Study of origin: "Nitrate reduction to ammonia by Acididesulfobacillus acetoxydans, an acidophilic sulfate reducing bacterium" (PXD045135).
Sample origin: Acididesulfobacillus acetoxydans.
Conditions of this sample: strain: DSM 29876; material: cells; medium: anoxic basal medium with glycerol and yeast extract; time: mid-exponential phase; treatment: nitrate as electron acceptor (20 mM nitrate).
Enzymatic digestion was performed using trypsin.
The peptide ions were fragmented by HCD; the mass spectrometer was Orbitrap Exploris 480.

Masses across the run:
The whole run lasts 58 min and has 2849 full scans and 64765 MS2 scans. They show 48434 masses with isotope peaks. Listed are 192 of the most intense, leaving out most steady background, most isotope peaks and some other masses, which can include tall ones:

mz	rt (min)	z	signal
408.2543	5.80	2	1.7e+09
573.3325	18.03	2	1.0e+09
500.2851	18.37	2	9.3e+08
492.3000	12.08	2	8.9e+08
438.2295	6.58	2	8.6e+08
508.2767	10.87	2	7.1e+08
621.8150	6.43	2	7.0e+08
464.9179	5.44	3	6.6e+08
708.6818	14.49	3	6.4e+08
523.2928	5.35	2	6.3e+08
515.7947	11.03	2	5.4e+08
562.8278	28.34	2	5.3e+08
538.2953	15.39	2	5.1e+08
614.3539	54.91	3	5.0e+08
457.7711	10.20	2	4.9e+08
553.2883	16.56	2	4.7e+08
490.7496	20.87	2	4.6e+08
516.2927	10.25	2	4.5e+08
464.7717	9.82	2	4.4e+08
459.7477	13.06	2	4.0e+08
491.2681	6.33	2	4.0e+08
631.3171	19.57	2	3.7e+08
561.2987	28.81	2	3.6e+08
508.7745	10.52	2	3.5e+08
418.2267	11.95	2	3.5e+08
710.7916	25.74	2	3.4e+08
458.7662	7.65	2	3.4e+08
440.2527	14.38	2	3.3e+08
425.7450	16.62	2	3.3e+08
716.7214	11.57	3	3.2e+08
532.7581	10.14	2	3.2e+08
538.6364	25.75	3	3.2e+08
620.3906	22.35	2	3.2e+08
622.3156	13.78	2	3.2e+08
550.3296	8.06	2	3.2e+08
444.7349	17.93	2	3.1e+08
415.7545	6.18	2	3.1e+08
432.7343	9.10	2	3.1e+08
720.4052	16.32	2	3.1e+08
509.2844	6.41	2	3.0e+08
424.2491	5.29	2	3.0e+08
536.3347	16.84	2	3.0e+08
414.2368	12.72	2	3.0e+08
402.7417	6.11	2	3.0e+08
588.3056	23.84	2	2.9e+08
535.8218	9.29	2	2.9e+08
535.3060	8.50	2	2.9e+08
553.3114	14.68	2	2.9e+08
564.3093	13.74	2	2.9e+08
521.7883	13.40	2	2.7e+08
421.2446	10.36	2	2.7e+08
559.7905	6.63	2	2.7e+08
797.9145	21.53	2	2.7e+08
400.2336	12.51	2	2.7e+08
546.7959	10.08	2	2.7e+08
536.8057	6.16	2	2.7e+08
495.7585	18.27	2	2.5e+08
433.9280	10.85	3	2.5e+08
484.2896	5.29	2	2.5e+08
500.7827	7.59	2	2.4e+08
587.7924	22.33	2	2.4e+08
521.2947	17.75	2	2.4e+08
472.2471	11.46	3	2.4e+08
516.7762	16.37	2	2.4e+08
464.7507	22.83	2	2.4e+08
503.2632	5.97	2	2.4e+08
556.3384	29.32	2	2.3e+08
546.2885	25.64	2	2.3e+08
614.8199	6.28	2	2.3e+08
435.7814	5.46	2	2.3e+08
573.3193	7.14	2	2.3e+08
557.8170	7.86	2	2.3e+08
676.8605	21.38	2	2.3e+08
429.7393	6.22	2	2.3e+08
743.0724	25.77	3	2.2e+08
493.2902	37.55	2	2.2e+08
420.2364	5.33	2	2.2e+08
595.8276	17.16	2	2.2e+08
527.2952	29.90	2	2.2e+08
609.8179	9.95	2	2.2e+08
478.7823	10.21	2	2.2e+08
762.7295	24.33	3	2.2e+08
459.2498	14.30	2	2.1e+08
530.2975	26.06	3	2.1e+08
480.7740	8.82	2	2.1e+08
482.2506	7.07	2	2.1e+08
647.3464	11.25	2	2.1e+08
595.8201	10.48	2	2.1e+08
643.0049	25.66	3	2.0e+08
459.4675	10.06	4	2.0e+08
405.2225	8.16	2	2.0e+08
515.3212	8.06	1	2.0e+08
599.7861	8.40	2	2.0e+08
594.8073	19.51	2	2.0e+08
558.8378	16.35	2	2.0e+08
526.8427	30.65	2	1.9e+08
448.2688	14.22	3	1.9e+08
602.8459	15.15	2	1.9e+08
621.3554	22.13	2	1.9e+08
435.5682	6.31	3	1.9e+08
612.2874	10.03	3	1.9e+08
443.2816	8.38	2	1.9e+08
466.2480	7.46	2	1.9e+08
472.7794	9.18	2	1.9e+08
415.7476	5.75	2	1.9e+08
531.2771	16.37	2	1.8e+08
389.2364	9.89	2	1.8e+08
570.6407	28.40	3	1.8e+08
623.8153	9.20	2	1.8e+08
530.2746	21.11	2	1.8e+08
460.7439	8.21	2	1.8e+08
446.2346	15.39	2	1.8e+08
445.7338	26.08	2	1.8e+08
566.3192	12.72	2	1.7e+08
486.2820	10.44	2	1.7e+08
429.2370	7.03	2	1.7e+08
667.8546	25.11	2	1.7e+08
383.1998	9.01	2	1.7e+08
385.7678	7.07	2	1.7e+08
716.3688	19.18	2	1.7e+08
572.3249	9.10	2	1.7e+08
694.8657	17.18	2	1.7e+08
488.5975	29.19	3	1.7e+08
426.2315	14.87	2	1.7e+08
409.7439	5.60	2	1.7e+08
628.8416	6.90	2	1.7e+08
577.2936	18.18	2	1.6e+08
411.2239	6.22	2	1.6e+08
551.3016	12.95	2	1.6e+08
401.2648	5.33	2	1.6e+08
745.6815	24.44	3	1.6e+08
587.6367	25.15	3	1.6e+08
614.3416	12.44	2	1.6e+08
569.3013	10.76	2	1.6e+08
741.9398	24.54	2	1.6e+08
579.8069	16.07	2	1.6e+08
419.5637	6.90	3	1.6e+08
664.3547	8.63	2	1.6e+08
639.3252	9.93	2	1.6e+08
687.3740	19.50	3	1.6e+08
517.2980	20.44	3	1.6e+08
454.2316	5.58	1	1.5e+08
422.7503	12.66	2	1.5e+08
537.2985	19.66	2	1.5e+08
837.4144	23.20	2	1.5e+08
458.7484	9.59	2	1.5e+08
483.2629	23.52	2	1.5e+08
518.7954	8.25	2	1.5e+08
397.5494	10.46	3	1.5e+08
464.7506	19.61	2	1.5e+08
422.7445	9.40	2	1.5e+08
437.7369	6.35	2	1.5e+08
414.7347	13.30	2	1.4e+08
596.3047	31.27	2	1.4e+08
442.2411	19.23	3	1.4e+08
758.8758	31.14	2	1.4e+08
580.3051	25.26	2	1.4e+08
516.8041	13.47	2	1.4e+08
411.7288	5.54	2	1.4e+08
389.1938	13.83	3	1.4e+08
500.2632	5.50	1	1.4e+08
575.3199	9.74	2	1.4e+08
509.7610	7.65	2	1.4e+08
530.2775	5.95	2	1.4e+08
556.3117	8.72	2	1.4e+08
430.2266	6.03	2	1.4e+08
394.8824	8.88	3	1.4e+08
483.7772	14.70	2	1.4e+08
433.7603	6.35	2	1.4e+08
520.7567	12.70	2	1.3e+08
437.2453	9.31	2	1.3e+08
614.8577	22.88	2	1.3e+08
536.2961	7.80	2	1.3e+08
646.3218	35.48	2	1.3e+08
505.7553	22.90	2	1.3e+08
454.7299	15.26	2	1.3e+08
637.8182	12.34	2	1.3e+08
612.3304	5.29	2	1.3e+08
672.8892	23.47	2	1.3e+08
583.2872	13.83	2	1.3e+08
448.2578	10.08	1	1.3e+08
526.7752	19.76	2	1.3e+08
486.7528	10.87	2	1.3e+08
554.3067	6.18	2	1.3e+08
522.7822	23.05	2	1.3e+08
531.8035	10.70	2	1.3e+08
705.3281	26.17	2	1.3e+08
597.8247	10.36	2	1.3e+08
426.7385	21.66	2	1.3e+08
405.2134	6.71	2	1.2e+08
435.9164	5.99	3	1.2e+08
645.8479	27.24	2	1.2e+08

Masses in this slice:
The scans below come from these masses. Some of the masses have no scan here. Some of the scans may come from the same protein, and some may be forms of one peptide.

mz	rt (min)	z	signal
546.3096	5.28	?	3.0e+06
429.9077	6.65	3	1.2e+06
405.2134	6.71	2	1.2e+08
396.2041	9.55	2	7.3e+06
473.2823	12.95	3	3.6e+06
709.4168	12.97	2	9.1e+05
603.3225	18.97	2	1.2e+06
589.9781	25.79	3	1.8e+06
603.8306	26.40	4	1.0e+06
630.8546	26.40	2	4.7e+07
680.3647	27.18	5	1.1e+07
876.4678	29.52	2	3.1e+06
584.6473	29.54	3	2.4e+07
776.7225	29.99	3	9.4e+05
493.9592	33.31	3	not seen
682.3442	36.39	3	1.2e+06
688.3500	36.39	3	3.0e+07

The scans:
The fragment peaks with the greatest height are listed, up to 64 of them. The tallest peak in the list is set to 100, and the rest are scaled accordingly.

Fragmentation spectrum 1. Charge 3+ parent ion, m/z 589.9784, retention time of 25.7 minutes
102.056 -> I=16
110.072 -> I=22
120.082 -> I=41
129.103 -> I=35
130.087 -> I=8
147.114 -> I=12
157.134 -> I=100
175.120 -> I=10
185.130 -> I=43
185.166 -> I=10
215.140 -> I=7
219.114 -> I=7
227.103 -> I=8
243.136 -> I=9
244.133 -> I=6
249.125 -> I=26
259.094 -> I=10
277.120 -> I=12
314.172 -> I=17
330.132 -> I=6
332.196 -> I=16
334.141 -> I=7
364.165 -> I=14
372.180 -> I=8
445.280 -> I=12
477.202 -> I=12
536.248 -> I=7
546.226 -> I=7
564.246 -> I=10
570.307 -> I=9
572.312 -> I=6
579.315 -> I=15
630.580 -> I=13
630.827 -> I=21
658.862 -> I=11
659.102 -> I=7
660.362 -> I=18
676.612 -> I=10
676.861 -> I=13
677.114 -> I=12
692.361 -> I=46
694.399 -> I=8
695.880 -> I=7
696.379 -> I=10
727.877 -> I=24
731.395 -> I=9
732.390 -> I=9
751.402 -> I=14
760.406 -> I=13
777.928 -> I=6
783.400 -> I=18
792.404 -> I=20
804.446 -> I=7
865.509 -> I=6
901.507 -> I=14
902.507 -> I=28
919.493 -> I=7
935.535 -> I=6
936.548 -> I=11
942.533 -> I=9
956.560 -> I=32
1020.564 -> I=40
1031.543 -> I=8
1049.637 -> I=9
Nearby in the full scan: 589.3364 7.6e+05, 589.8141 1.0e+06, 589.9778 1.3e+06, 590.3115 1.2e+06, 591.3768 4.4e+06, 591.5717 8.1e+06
Assignments: 147.114 y1 | 332.196 y4 | 445.280 y5 | 1020.564 y10 | 579.315 y11(2+) | 692.361 y13(2+) | 727.877 y14(2+) | 792.404 y15(2+) | 185.130 b2 | 314.172 b3 | 129.103 y1-H2O | 130.087 y1-NH3 | 956.560 y10-CH4SO | 660.362 y13-CH4SO(2+) | 695.880 y14-CH4SO(2+) | 760.406 y15-CH4SO(2+) | 783.400 y15-H2O(2+) | 157.134 a2 | 215.140 internal-LE-CO | 227.103 internal-PE | 243.136 internal-LE | 364.165 internal-PEH | 102.056 E immonium | 110.072 H immonium | 120.082 F immonium | 696.379 y14-CH4SO(2+) 13C
Interpretation: ALEAPEHPFM(+15.99)AIIGGAK
Reliability: very strong

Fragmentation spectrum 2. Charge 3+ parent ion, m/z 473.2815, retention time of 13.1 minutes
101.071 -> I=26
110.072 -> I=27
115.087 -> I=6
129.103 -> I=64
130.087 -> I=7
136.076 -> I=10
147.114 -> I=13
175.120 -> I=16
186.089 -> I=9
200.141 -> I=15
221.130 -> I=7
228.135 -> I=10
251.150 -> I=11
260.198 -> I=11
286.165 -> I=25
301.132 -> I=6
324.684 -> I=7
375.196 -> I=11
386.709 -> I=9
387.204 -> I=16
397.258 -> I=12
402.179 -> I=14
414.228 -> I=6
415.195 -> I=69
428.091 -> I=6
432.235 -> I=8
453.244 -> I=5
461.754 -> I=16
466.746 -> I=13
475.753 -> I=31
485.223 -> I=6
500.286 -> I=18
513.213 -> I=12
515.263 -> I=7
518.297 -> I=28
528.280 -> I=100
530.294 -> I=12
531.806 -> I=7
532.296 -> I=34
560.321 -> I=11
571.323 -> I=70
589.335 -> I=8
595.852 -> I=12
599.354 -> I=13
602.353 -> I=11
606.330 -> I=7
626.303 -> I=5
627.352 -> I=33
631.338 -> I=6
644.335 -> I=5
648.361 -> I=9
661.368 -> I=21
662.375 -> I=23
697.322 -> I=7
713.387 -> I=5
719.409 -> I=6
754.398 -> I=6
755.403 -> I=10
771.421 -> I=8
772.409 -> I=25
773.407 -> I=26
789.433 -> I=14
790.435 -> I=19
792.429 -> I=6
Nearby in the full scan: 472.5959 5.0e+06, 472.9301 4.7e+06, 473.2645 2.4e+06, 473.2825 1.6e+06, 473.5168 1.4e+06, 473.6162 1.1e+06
Assignments: 175.120 y1 | 571.323 y5 | 286.165 y5(2+) | 531.806 y9(2+) | 595.852 y10(2+) | 228.135 b2 | 606.330 b5 | 719.409 b6 | 200.141 a2 | 136.076 Y immonium
Interpretation: NLKYSLKPVAER
Reliability: very strong
Probably mixed in: REEIVQTYHLK (3+), giving 147.114 y1 | 260.198 y2 | 397.258 y3 | 415.195 b3 | 528.280 b4 | 560.321 y4 | 627.352 b5 | 661.368 y5 | 789.433 y6

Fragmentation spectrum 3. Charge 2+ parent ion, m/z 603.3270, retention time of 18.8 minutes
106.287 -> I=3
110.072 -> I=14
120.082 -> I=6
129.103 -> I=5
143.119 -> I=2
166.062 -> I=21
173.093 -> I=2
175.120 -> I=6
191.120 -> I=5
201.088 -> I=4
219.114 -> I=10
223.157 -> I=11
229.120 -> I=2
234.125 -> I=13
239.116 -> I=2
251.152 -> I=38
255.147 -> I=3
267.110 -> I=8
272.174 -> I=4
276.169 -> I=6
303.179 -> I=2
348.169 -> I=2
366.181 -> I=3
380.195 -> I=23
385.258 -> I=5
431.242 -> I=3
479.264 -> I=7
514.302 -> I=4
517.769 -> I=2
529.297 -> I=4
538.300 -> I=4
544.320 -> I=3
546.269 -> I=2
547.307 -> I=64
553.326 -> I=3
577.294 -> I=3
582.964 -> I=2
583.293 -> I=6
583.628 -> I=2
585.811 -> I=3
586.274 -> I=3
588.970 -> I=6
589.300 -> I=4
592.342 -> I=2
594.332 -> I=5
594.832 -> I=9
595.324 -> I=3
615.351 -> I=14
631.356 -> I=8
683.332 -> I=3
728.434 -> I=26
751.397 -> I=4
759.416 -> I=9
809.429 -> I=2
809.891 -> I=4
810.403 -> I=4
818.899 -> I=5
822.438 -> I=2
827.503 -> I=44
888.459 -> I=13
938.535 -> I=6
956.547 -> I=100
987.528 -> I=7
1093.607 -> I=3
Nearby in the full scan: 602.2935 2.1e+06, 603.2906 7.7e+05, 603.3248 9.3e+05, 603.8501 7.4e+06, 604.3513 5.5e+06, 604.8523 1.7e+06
Assignments: 175.120 y1 | 303.179 y3 | 431.242 y4 | 544.320 y5 | 631.356 y6 | 759.416 y7 | 888.459 y8 | 987.528 y9 | 219.114 b2 | 191.120 a2 | 120.082 F immonium
Interpretation: FAVEQSLQAGR
Reliability: strong
Probably mixed in: IHEVLTEIPR (2+), giving 251.152 b2 | 272.174 y2 | 380.195 b3 | 385.258 y3 | 479.264 b4 | 514.302 y4 | 615.351 y5 | 728.434 y6 | 822.438 b7 | 827.503 y7 | 956.547 y8 | 1093.607 y9

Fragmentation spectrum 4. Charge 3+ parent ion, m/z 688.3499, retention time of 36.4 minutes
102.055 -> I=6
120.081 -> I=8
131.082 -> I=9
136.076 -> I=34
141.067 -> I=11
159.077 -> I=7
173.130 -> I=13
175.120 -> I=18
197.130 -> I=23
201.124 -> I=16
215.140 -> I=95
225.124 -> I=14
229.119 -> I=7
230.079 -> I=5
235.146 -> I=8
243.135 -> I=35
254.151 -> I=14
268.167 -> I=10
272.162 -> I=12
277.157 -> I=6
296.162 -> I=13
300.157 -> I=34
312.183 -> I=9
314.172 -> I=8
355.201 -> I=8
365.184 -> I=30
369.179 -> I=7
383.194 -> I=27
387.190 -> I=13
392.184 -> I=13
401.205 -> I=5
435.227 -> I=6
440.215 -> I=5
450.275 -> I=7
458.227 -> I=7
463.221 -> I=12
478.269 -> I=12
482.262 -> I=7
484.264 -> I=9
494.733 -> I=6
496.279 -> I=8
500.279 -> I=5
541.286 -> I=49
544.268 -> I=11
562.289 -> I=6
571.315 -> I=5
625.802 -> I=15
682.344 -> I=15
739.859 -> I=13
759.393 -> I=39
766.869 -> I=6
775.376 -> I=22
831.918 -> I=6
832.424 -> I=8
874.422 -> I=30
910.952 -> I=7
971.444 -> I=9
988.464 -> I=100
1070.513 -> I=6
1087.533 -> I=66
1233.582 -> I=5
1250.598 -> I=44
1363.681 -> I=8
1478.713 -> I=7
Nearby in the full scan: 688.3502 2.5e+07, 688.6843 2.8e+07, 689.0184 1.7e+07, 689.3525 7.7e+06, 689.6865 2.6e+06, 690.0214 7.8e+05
Assignments: 175.120 y1 | 312.183 y2 | 484.264 y4 | 541.286 y5 | 759.393 y7 | 874.422 y8 | 988.464 y9 | 494.733 y9(2+) | 1087.533 y10 | 544.268 y10(2+) | 1250.598 y11 | 625.802 y11(2+) | 1363.681 y12 | 682.344 y12(2+) | 1478.713 y13 | 739.859 y13(2+) | 775.376 y14(2+) | 831.918 y15(2+) | 910.952 y17(2+) | 243.135 b2 | 314.172 b3 | 401.205 b4 | 971.444 y9-NH3 | 1070.513 y10-NH3 | 1233.582 y11-NH3 | 766.869 y14-NH3(2+) | 225.124 b2-H2O | 296.162 b3-H2O | 383.194 b4-H2O | 496.279 b5-H2O | 102.055 a1 | 215.140 a2 | 131.082 internal-AS-CO | 141.067 internal-AS-H2O | 159.077 internal-AS | 173.130 internal-SL-CO | 201.124 internal-SL | 229.119 internal-DL | 230.079 internal-ND | 254.151 internal-LAS-H2O | 272.162 internal-LAS | 277.157 internal-LY | 300.157 internal-LAD | 387.190 internal-SLAD | 392.184 internal-DLY | 463.221 internal-ADLY | 120.081 F immonium | 136.076 Y immonium | 832.424 y15(2+) 13C
Interpretation: ELASLADLYVNDAFGTAHR
Reliability: very strong

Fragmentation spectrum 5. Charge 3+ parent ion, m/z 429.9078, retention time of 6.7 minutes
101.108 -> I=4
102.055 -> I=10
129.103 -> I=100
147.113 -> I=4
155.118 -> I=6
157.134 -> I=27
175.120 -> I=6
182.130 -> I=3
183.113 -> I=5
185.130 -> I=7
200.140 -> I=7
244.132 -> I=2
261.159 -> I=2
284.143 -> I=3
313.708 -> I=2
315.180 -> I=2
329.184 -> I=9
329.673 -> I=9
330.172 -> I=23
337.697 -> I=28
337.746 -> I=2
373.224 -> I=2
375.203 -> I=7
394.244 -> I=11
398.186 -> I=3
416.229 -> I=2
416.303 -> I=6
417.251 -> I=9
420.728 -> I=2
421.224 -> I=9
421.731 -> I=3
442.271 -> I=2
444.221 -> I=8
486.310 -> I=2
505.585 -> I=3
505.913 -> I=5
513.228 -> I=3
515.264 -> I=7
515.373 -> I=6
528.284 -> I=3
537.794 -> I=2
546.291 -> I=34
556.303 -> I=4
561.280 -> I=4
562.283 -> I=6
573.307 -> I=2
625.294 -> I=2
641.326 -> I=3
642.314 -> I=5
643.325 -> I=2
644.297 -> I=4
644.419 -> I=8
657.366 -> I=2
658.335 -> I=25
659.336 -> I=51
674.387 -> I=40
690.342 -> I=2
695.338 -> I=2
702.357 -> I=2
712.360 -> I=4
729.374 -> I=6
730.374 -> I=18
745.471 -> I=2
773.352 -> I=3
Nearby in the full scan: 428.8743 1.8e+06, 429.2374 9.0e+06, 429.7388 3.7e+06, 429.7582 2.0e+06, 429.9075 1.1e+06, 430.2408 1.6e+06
Assignments: 147.113 y1 | 416.303 y3 | 515.373 y4 | 644.419 y5 | 537.794 y9(2+) | 315.180 b3 | 444.221 b4 | 515.264 b5 | 644.297 b6 | 773.352 b7 | 129.103 y1-H2O | 200.140 y3-NH3(2+) | 313.708 y5-H2O(2+) | 416.229 a4 | 101.108 K immonium | 102.055 E immonium
Interpretation: RGTEAEEVIRK
Reliability: strong
Probably mixed in: KAPWNNK (2+), giving 261.159 y2 | 375.203 y3 | 561.280 y4 | 658.335 y5 | 729.374 y6

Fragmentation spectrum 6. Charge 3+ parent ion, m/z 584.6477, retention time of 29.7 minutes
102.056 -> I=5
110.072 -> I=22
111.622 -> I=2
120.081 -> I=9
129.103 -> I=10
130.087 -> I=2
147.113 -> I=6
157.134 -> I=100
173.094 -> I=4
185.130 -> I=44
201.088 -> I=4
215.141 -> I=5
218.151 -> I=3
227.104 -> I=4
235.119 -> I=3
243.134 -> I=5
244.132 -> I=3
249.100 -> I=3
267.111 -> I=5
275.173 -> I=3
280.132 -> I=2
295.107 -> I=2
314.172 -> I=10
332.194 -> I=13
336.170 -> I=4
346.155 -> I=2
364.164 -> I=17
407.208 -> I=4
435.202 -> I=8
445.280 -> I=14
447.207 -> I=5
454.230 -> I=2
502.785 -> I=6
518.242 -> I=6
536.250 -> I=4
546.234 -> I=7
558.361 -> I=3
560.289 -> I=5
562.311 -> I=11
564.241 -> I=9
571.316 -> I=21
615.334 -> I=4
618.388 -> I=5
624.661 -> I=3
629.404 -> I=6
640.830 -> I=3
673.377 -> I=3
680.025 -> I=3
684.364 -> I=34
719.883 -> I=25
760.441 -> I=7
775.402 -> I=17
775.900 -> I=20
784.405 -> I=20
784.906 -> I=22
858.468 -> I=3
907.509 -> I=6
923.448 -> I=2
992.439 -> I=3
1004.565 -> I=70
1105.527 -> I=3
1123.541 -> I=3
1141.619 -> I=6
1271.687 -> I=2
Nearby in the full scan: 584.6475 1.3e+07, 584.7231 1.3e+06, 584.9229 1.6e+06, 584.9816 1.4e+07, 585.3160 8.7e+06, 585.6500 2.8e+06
Against scan 1, the neutral mass is about 15.99 Da lighter. The peaks in common include that scan's b2, b3, y1, y4 and y5. Shifted by that mass, divided by the ion's charge: that scan's y10 to 1004.565, y11(2+) to 571.316, y13(2+) to 684.364, y14(2+) to 719.883, y15(2+) to 784.405.
Assignments: 147.113 y1 | 218.151 y2 | 275.173 y3 | 332.194 y4 | 445.280 y5 | 558.361 y6 | 629.404 y7 | 760.441 y8 | 907.509 y9 | 1004.565 y10 | 502.785 y10(2+) | 1141.619 y11 | 571.316 y11(2+) | 684.364 y13(2+) | 719.883 y14(2+) | 784.405 y15(2+) | 185.130 b2 | 314.172 b3 | 129.103 y1-H2O | 130.087 y1-NH3 | 775.402 y15-H2O(2+) | 1105.527 b10-H2O | 157.134 a2 | 173.094 internal-EA-CO | 201.088 internal-EA | 215.141 internal-LE-CO | 227.104 internal-PE | 235.119 internal-HP | 243.134 internal-LE | 249.100 internal-EH-H2O | 267.111 internal-EH | 346.155 internal-PEH-H2O | 364.164 internal-PEH | 435.202 internal-APEH | 447.207 internal-PFMA | 560.289 internal-PFMAI | 673.377 internal-PFMAII | 102.056 E immonium | 110.072 H immonium | 120.081 F immonium | 775.900 y15-H2O(2+) 13C | 784.906 y15(2+) 13C
Interpretation: ALEAPEHPFMAIIGGAK
Reliability: very strong

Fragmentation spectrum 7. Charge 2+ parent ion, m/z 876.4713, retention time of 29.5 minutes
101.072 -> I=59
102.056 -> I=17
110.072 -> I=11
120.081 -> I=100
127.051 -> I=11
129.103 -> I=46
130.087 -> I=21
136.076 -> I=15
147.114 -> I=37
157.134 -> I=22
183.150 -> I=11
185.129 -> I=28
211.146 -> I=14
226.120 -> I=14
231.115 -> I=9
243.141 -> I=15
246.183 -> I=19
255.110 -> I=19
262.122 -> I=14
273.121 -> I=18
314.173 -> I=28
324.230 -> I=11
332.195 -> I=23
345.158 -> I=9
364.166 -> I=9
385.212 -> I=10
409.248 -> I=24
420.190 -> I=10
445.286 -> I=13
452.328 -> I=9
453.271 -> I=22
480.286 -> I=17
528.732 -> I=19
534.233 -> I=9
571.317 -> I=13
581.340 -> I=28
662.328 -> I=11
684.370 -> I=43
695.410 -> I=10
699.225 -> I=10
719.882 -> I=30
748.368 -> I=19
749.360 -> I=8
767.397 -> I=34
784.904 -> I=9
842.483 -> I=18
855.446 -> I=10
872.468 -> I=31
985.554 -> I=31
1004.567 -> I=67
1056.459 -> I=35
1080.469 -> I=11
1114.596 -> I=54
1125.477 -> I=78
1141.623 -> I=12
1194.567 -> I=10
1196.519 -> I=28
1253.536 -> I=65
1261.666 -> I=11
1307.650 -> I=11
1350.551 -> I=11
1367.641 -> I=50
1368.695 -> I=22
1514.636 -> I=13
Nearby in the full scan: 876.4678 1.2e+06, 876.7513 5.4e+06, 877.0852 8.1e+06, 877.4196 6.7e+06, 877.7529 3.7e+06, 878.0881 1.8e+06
The same neutral mass as scan 6, at another charge and at about the same time. Recurring here: that scan's y1, y4, y5, y10, y11, y11(2+), y13(2+) and y14(2+).
Assignments: 147.114 y1 | 332.195 y4 | 445.286 y5 | 1004.567 y10 | 1141.623 y11 | 571.317 y11(2+) | 684.370 y13(2+) | 719.882 y14(2+) | 185.129 b2 | 314.173 b3 | 385.212 b4 | 748.368 b7 | 1194.567 b11 | 1307.650 b12 | 129.103 y1-H2O | 130.087 y1-NH3 | 157.134 a2 | 364.166 internal-PEH | 102.056 E immonium | 110.072 H immonium | 120.081 F immonium
Interpretation: ALEAPEHPFMAIIGGAK
Reliability: very strong

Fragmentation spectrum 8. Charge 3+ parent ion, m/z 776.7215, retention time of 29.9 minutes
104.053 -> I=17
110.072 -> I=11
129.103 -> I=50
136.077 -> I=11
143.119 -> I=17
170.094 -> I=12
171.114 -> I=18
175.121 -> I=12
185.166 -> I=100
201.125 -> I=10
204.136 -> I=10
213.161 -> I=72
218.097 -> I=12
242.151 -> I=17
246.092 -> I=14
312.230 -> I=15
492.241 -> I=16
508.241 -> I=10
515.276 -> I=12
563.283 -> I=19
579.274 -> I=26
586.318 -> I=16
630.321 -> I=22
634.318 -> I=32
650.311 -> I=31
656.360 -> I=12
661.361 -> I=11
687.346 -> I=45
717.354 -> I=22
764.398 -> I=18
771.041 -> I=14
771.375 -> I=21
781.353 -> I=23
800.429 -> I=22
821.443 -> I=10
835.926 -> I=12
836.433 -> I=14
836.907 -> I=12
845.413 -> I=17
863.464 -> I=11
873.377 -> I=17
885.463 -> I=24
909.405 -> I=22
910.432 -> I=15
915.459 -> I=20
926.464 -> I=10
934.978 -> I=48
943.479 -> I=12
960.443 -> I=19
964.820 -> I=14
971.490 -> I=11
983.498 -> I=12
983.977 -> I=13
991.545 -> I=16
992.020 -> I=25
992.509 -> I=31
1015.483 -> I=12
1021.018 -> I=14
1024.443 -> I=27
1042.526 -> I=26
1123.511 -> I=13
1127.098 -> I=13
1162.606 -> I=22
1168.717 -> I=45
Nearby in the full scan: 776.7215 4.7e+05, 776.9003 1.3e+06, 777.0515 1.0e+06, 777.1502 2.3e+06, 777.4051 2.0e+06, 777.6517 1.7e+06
Assignments: 175.121 y1 | 630.321 y6 | 687.346 y7 | 800.429 y8 | 915.459 y9 | 836.907 y16(2+) | 171.114 b2 | 242.151 b3 | 656.360 b7 | 143.119 a2 | 771.041 precursor-NH3(3+) | 104.053 M immonium | 771.375 precursor-NH3(3+) 13C
Interpretation: AVAVSDIPAEEM(+15.99)ALDIGPASAER
Reliability: strong
Probably mixed in: IVVAYDKTGKPITTHDLEVDGAMAAWM(+15.99)R (4+), giving 213.161 b2 | 312.230 b3 | 508.241 y3 | 579.274 y4 | 650.311 y5 | 661.361 b6 | 781.353 y6 | 1024.443 y9 | 1123.511 y10

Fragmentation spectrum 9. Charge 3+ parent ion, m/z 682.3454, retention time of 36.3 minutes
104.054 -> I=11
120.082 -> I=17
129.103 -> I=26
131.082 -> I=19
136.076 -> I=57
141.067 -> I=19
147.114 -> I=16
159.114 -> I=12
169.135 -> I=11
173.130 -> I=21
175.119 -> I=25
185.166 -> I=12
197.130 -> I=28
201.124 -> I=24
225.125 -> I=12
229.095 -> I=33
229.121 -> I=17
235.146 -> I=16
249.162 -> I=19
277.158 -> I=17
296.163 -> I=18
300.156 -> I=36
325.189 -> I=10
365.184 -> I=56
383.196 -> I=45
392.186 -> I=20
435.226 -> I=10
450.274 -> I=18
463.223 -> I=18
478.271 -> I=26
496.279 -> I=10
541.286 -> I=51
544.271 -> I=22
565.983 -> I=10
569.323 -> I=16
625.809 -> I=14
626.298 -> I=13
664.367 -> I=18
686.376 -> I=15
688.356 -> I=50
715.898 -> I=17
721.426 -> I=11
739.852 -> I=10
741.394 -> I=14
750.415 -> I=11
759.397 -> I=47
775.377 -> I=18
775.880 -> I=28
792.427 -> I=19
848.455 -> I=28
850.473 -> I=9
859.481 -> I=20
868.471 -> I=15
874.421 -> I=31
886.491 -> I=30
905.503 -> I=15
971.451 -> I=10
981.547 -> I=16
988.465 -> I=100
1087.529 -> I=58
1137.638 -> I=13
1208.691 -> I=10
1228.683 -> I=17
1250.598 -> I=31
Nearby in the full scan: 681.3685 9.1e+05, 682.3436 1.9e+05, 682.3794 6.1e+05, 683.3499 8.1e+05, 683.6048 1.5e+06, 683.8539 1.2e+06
Relative to scan 4, this peptide measures about 18.01 Da lighter. Recurring here: scan 4's y8, y9, y10, y10(2+), y11, y11(2+), y13(2+) and y14(2+). Shifted by that mass: scan 4's b2 to 225.125, b3 to 296.163, b4 to 383.196.
Assignments: 175.119 y1 | 541.286 y5 | 688.356 y6 | 759.397 y7 | 874.421 y8 | 988.465 y9 | 1087.529 y10 | 544.271 y10(2+) | 1250.598 y11 | 625.809 y11(2+) | 739.852 y13(2+) | 775.377 y14(2+) | 225.125 b2 | 296.163 b3 | 383.196 b4 | 496.279 b5 | 365.184 b4-H2O | 478.271 b5-H2O | 197.130 a2 | 173.130 internal-SL-CO | 201.124 internal-SL | 229.121 internal-DL | 249.162 internal-LY-CO | 277.158 internal-LY | 300.156 internal-LAD | 392.186 internal-DLY | 463.223 internal-ADLY | 120.082 F immonium | 136.076 Y immonium | 775.880 y14(2+) 13C
Interpretation: (-18.01)-ELASLADLYVNDAFGTAHR
Reliability: moderate

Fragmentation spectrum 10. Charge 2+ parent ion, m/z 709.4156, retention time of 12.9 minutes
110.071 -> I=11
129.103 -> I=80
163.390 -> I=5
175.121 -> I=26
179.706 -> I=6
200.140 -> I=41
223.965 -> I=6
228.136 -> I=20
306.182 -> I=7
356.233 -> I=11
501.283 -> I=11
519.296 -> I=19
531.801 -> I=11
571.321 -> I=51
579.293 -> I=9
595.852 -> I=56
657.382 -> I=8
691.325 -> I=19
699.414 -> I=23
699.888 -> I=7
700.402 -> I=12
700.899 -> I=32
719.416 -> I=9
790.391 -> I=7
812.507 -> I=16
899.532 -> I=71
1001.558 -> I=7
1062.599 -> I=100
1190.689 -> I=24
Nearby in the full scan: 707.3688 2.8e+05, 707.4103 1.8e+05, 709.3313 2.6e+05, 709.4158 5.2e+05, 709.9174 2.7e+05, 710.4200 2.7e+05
Same neutral mass as scan 2, in a different charge state and at about the same time. Shared peaks include that scan's b2, b6, y1, y5, y9(2+) and y10(2+).
Assignments: 175.121 y1 | 571.321 y5 | 699.414 y6 | 812.507 y7 | 899.532 y8 | 1062.599 y9 | 531.801 y9(2+) | 1190.689 y10 | 595.852 y10(2+) | 228.136 b2 | 356.233 b3 | 519.296 b4 | 719.416 b6 | 501.283 b4-H2O | 200.140 a2 | 700.402 precursor-H2O(2+) | 700.899 precursor-NH3(2+)
Interpretation: NLKYSLKPVAER
Reliability: very strong

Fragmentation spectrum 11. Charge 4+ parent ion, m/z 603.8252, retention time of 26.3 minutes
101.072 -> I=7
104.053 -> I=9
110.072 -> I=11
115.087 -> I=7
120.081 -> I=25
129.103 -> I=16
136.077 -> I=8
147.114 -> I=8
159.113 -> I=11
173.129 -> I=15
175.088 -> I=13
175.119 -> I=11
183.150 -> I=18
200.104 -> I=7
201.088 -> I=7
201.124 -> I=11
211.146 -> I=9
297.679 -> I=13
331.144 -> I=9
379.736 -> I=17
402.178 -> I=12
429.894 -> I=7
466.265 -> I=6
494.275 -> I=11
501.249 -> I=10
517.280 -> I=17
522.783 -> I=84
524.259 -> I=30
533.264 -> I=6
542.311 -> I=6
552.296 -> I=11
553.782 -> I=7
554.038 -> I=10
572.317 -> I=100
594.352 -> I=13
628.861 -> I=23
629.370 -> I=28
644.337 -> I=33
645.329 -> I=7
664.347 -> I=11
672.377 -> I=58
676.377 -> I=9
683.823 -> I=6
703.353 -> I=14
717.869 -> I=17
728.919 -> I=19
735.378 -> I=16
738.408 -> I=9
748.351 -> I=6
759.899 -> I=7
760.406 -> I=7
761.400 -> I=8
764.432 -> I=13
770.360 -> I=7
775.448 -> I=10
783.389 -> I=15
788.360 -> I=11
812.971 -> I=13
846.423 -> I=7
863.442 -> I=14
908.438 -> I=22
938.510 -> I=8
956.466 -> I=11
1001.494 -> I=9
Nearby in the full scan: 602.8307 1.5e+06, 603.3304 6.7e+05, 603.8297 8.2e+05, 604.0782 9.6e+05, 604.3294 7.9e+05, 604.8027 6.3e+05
Assignments: 175.119 y1 | 379.736 y7(2+) | 494.275 y10(2+) | 522.783 y11(2+) | 572.317 y12(2+) | 628.861 y13(2+) | 672.377 y14(2+) | 728.919 y15(2+) | 764.432 y16(2+) | 812.971 y17(2+) | 542.311 y17(3+) | 331.144 b3 | 402.178 b4 | 501.249 b5 | 788.360 b8 | 956.466 b10 | 770.360 b8-H2O | 175.088 a2 | 173.129 internal-LS-CO | 200.104 internal-AQ | 201.088 internal-AE | 201.124 internal-LS | 101.072 Q immonium | 104.053 M immonium
Interpretation: MAQAVAESPALSIVGGGDSVAAVRR
Reliability: very strong

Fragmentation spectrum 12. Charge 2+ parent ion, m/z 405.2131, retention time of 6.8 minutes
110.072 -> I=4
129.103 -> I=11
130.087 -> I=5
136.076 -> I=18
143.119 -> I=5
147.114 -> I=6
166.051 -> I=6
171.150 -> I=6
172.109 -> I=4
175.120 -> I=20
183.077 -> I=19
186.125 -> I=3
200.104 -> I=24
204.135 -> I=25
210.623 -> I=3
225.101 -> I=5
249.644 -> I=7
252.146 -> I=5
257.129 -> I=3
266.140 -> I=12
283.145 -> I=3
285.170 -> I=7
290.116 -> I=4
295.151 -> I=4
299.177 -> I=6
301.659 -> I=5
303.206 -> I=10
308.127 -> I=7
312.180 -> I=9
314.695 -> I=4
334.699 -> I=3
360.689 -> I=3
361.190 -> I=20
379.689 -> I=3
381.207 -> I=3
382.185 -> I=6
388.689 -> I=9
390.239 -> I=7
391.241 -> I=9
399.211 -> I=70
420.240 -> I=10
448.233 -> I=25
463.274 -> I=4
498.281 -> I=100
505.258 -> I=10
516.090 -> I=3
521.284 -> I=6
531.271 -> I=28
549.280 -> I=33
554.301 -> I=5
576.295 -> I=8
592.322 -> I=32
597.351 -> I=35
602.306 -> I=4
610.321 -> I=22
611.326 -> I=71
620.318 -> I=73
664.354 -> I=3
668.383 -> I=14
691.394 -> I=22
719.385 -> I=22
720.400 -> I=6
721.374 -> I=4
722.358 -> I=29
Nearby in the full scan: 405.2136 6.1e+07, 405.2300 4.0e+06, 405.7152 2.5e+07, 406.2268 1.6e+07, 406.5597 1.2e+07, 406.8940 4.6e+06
Assignments: 147.114 y1 | 204.135 y2 | 303.206 y3 | 390.239 y4 | 610.321 y6 | 200.104 b2 | 257.129 b3 | 129.103 y1-H2O | 130.087 y1-NH3 | 186.125 y2-H2O | 592.322 y6-H2O | 360.689 y7-H2O(2+) | 183.077 b2-NH3 | 172.109 a2 | 136.076 Y immonium
Interpretation: AQGYSVGK
Reliability: very strong

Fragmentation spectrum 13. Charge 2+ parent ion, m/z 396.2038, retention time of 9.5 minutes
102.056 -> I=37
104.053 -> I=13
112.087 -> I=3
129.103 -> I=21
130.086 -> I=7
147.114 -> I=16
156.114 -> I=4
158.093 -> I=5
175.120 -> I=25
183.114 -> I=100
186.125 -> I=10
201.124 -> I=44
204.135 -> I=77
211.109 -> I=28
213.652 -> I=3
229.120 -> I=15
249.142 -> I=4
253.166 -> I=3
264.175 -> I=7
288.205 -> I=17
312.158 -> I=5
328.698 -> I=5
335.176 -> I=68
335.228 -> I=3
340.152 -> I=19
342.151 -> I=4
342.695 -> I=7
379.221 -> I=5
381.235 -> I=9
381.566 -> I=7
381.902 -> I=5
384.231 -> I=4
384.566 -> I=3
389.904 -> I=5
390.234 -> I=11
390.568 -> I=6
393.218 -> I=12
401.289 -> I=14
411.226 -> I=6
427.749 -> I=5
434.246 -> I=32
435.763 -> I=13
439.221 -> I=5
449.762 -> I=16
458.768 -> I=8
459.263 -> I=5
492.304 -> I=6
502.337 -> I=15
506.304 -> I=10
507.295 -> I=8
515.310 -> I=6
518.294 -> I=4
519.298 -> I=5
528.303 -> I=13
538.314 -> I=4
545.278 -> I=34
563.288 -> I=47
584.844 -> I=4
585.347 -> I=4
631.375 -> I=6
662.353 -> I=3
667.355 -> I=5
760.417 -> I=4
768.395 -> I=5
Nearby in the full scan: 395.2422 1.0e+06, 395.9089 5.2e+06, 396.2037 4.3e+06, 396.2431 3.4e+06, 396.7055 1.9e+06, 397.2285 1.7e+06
Assignments: 147.114 y1 | 204.135 y2 | 335.176 y3 | 434.246 y4 | 563.288 y5 | 662.353 y6 | 229.120 b2 | 129.103 y1-H2O | 130.086 y1-NH3 | 186.125 y2-H2O | 545.278 y5-H2O | 211.109 b2-H2O | 340.152 b3-H2O | 439.221 b4-H2O | 102.056 a1 | 201.124 a2 | 104.053 M immonium
Interpretation: EVEVMGK
Reliability: very strong

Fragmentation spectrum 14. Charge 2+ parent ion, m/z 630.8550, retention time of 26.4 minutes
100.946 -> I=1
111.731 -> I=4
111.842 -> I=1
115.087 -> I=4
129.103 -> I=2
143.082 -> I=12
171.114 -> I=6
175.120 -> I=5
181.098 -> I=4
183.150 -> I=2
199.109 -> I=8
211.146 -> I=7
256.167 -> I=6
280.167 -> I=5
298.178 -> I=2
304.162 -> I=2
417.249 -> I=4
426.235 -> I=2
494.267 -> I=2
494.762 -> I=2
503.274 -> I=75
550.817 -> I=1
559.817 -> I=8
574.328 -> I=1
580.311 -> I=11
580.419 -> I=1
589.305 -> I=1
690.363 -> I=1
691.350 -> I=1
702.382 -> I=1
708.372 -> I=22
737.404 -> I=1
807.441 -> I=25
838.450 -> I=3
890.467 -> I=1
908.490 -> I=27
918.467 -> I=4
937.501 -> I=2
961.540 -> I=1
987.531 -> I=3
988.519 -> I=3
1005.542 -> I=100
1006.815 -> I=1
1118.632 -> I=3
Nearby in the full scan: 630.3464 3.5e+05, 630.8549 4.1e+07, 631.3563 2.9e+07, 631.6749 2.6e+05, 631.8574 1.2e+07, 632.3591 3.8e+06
Assignments: 175.120 y1 | 304.162 y2 | 417.249 y3 | 580.311 y4 | 708.372 y5 | 807.441 y6 | 908.490 y7 | 1005.542 y8 | 503.274 y8(2+) | 1118.632 y9 | 559.817 y9(2+) | 143.082 b2 | 256.167 b3 | 690.363 y5-H2O | 691.350 y5-NH3 | 987.531 y8-H2O | 988.519 y8-NH3 | 494.267 y8-H2O(2+) | 494.762 y8-NH3(2+) | 550.817 y9-H2O(2+) | 115.087 a2 | 171.114 internal-PT-CO | 181.098 internal-PT-H2O | 183.150 internal-LP-CO | 199.109 internal-PT | 211.146 internal-LP | 280.167 internal-PTV-H2O | 298.178 internal-PTV | 426.235 internal-PTVQ | 589.305 internal-PTVQY | 702.382 internal-PTVQYL
Interpretation: AALPTVQYLER
Reliability: very strong

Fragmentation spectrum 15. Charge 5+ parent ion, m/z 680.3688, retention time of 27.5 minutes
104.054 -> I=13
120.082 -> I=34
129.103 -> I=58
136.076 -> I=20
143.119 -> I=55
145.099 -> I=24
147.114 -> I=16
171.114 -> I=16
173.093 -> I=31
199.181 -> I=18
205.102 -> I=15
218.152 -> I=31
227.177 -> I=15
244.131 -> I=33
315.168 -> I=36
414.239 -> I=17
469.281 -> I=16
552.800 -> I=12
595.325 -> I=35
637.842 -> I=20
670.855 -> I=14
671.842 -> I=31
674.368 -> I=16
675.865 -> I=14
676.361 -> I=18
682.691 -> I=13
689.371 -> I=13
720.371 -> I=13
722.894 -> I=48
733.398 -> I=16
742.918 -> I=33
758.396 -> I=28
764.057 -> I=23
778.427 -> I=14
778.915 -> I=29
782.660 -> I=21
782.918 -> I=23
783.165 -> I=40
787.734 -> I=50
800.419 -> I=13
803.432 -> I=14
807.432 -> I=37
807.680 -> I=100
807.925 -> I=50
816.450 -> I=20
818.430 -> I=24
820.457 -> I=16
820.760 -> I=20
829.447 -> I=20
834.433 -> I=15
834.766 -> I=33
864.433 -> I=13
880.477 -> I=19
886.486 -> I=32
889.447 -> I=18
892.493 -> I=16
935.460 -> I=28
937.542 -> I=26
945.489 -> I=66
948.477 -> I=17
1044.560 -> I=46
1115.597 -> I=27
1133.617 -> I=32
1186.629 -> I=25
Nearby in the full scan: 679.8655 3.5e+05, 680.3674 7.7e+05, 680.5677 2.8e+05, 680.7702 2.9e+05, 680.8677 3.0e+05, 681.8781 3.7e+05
Assignments: -
Interpretation: unknown

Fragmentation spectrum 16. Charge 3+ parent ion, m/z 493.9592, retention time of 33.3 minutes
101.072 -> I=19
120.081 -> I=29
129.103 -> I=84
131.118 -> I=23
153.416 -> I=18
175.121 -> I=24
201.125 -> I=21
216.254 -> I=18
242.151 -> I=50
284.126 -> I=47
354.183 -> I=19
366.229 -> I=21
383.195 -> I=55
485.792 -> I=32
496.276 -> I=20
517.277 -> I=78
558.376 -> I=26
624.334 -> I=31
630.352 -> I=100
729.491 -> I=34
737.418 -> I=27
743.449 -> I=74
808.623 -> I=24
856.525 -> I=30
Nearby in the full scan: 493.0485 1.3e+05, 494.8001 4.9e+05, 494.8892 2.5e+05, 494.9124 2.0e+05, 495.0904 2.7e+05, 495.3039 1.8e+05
Assignments: 175.121 y1 | 517.277 y4 | 630.352 y5 | 743.449 y6 | 856.525 y7 | 242.151 b2 | 624.334 b6 | 737.418 b7 | 284.126 internal-PGE | 383.195 internal-PGEV | 496.276 internal-PGEVL | 101.072 Q immonium
Interpretation: LQPGEVLLLENVR
Reliability: very strong

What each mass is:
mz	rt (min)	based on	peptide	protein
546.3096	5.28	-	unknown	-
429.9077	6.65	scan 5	RGTEAEEVIRK	gmk
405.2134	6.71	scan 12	AQGYSVGK	pgk
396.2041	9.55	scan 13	EVEVMGK	pgk
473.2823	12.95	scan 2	NLKYSLKPVAER	pgk
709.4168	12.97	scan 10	NLKYSLKPVAER	pgk
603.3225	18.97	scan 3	FAVEQSLQAGR	gmk
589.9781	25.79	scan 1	ALEAPEHPFM(+15.99)AIIGGAK	pgk
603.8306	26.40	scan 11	MAQAVAESPALSIVGGGDSVAAVRR	pgk
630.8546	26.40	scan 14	AALPTVQYLER	pgk
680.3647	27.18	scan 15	unknown	-
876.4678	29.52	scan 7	ALEAPEHPFMAIIGGAK	pgk
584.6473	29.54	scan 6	ALEAPEHPFMAIIGGAK	pgk
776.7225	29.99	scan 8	AVAVSDIPAEEM(+15.99)ALDIGPASAER	pgk
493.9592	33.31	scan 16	LQPGEVLLLENVR	pgk
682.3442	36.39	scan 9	(-18.01)-ELASLADLYVNDAFGTAHR (uncertain)	pgk, if the peptide is right
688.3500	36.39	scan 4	ELASLADLYVNDAFGTAHR	pgk

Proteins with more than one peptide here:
- Scans 1, 2, 4, 6, 7, 8, 10, 11, 12, 13, 14 and 16: 9 peptides of Phosphoglycerate kinase (pgk, A0A8S0WDY2). These scans cover residues 40-50, 69-80, 107-119, 134-152, 175-198, 229-236, 283-305 and 337-361 of its 397 residues. Scan 9 may belong here too.
- Scans 3 and 5: 2 peptides of Guanylate kinase (gmk, A0A8S0VYA9). These scans cover residues 98-108 and 149-159 of its 213 residues.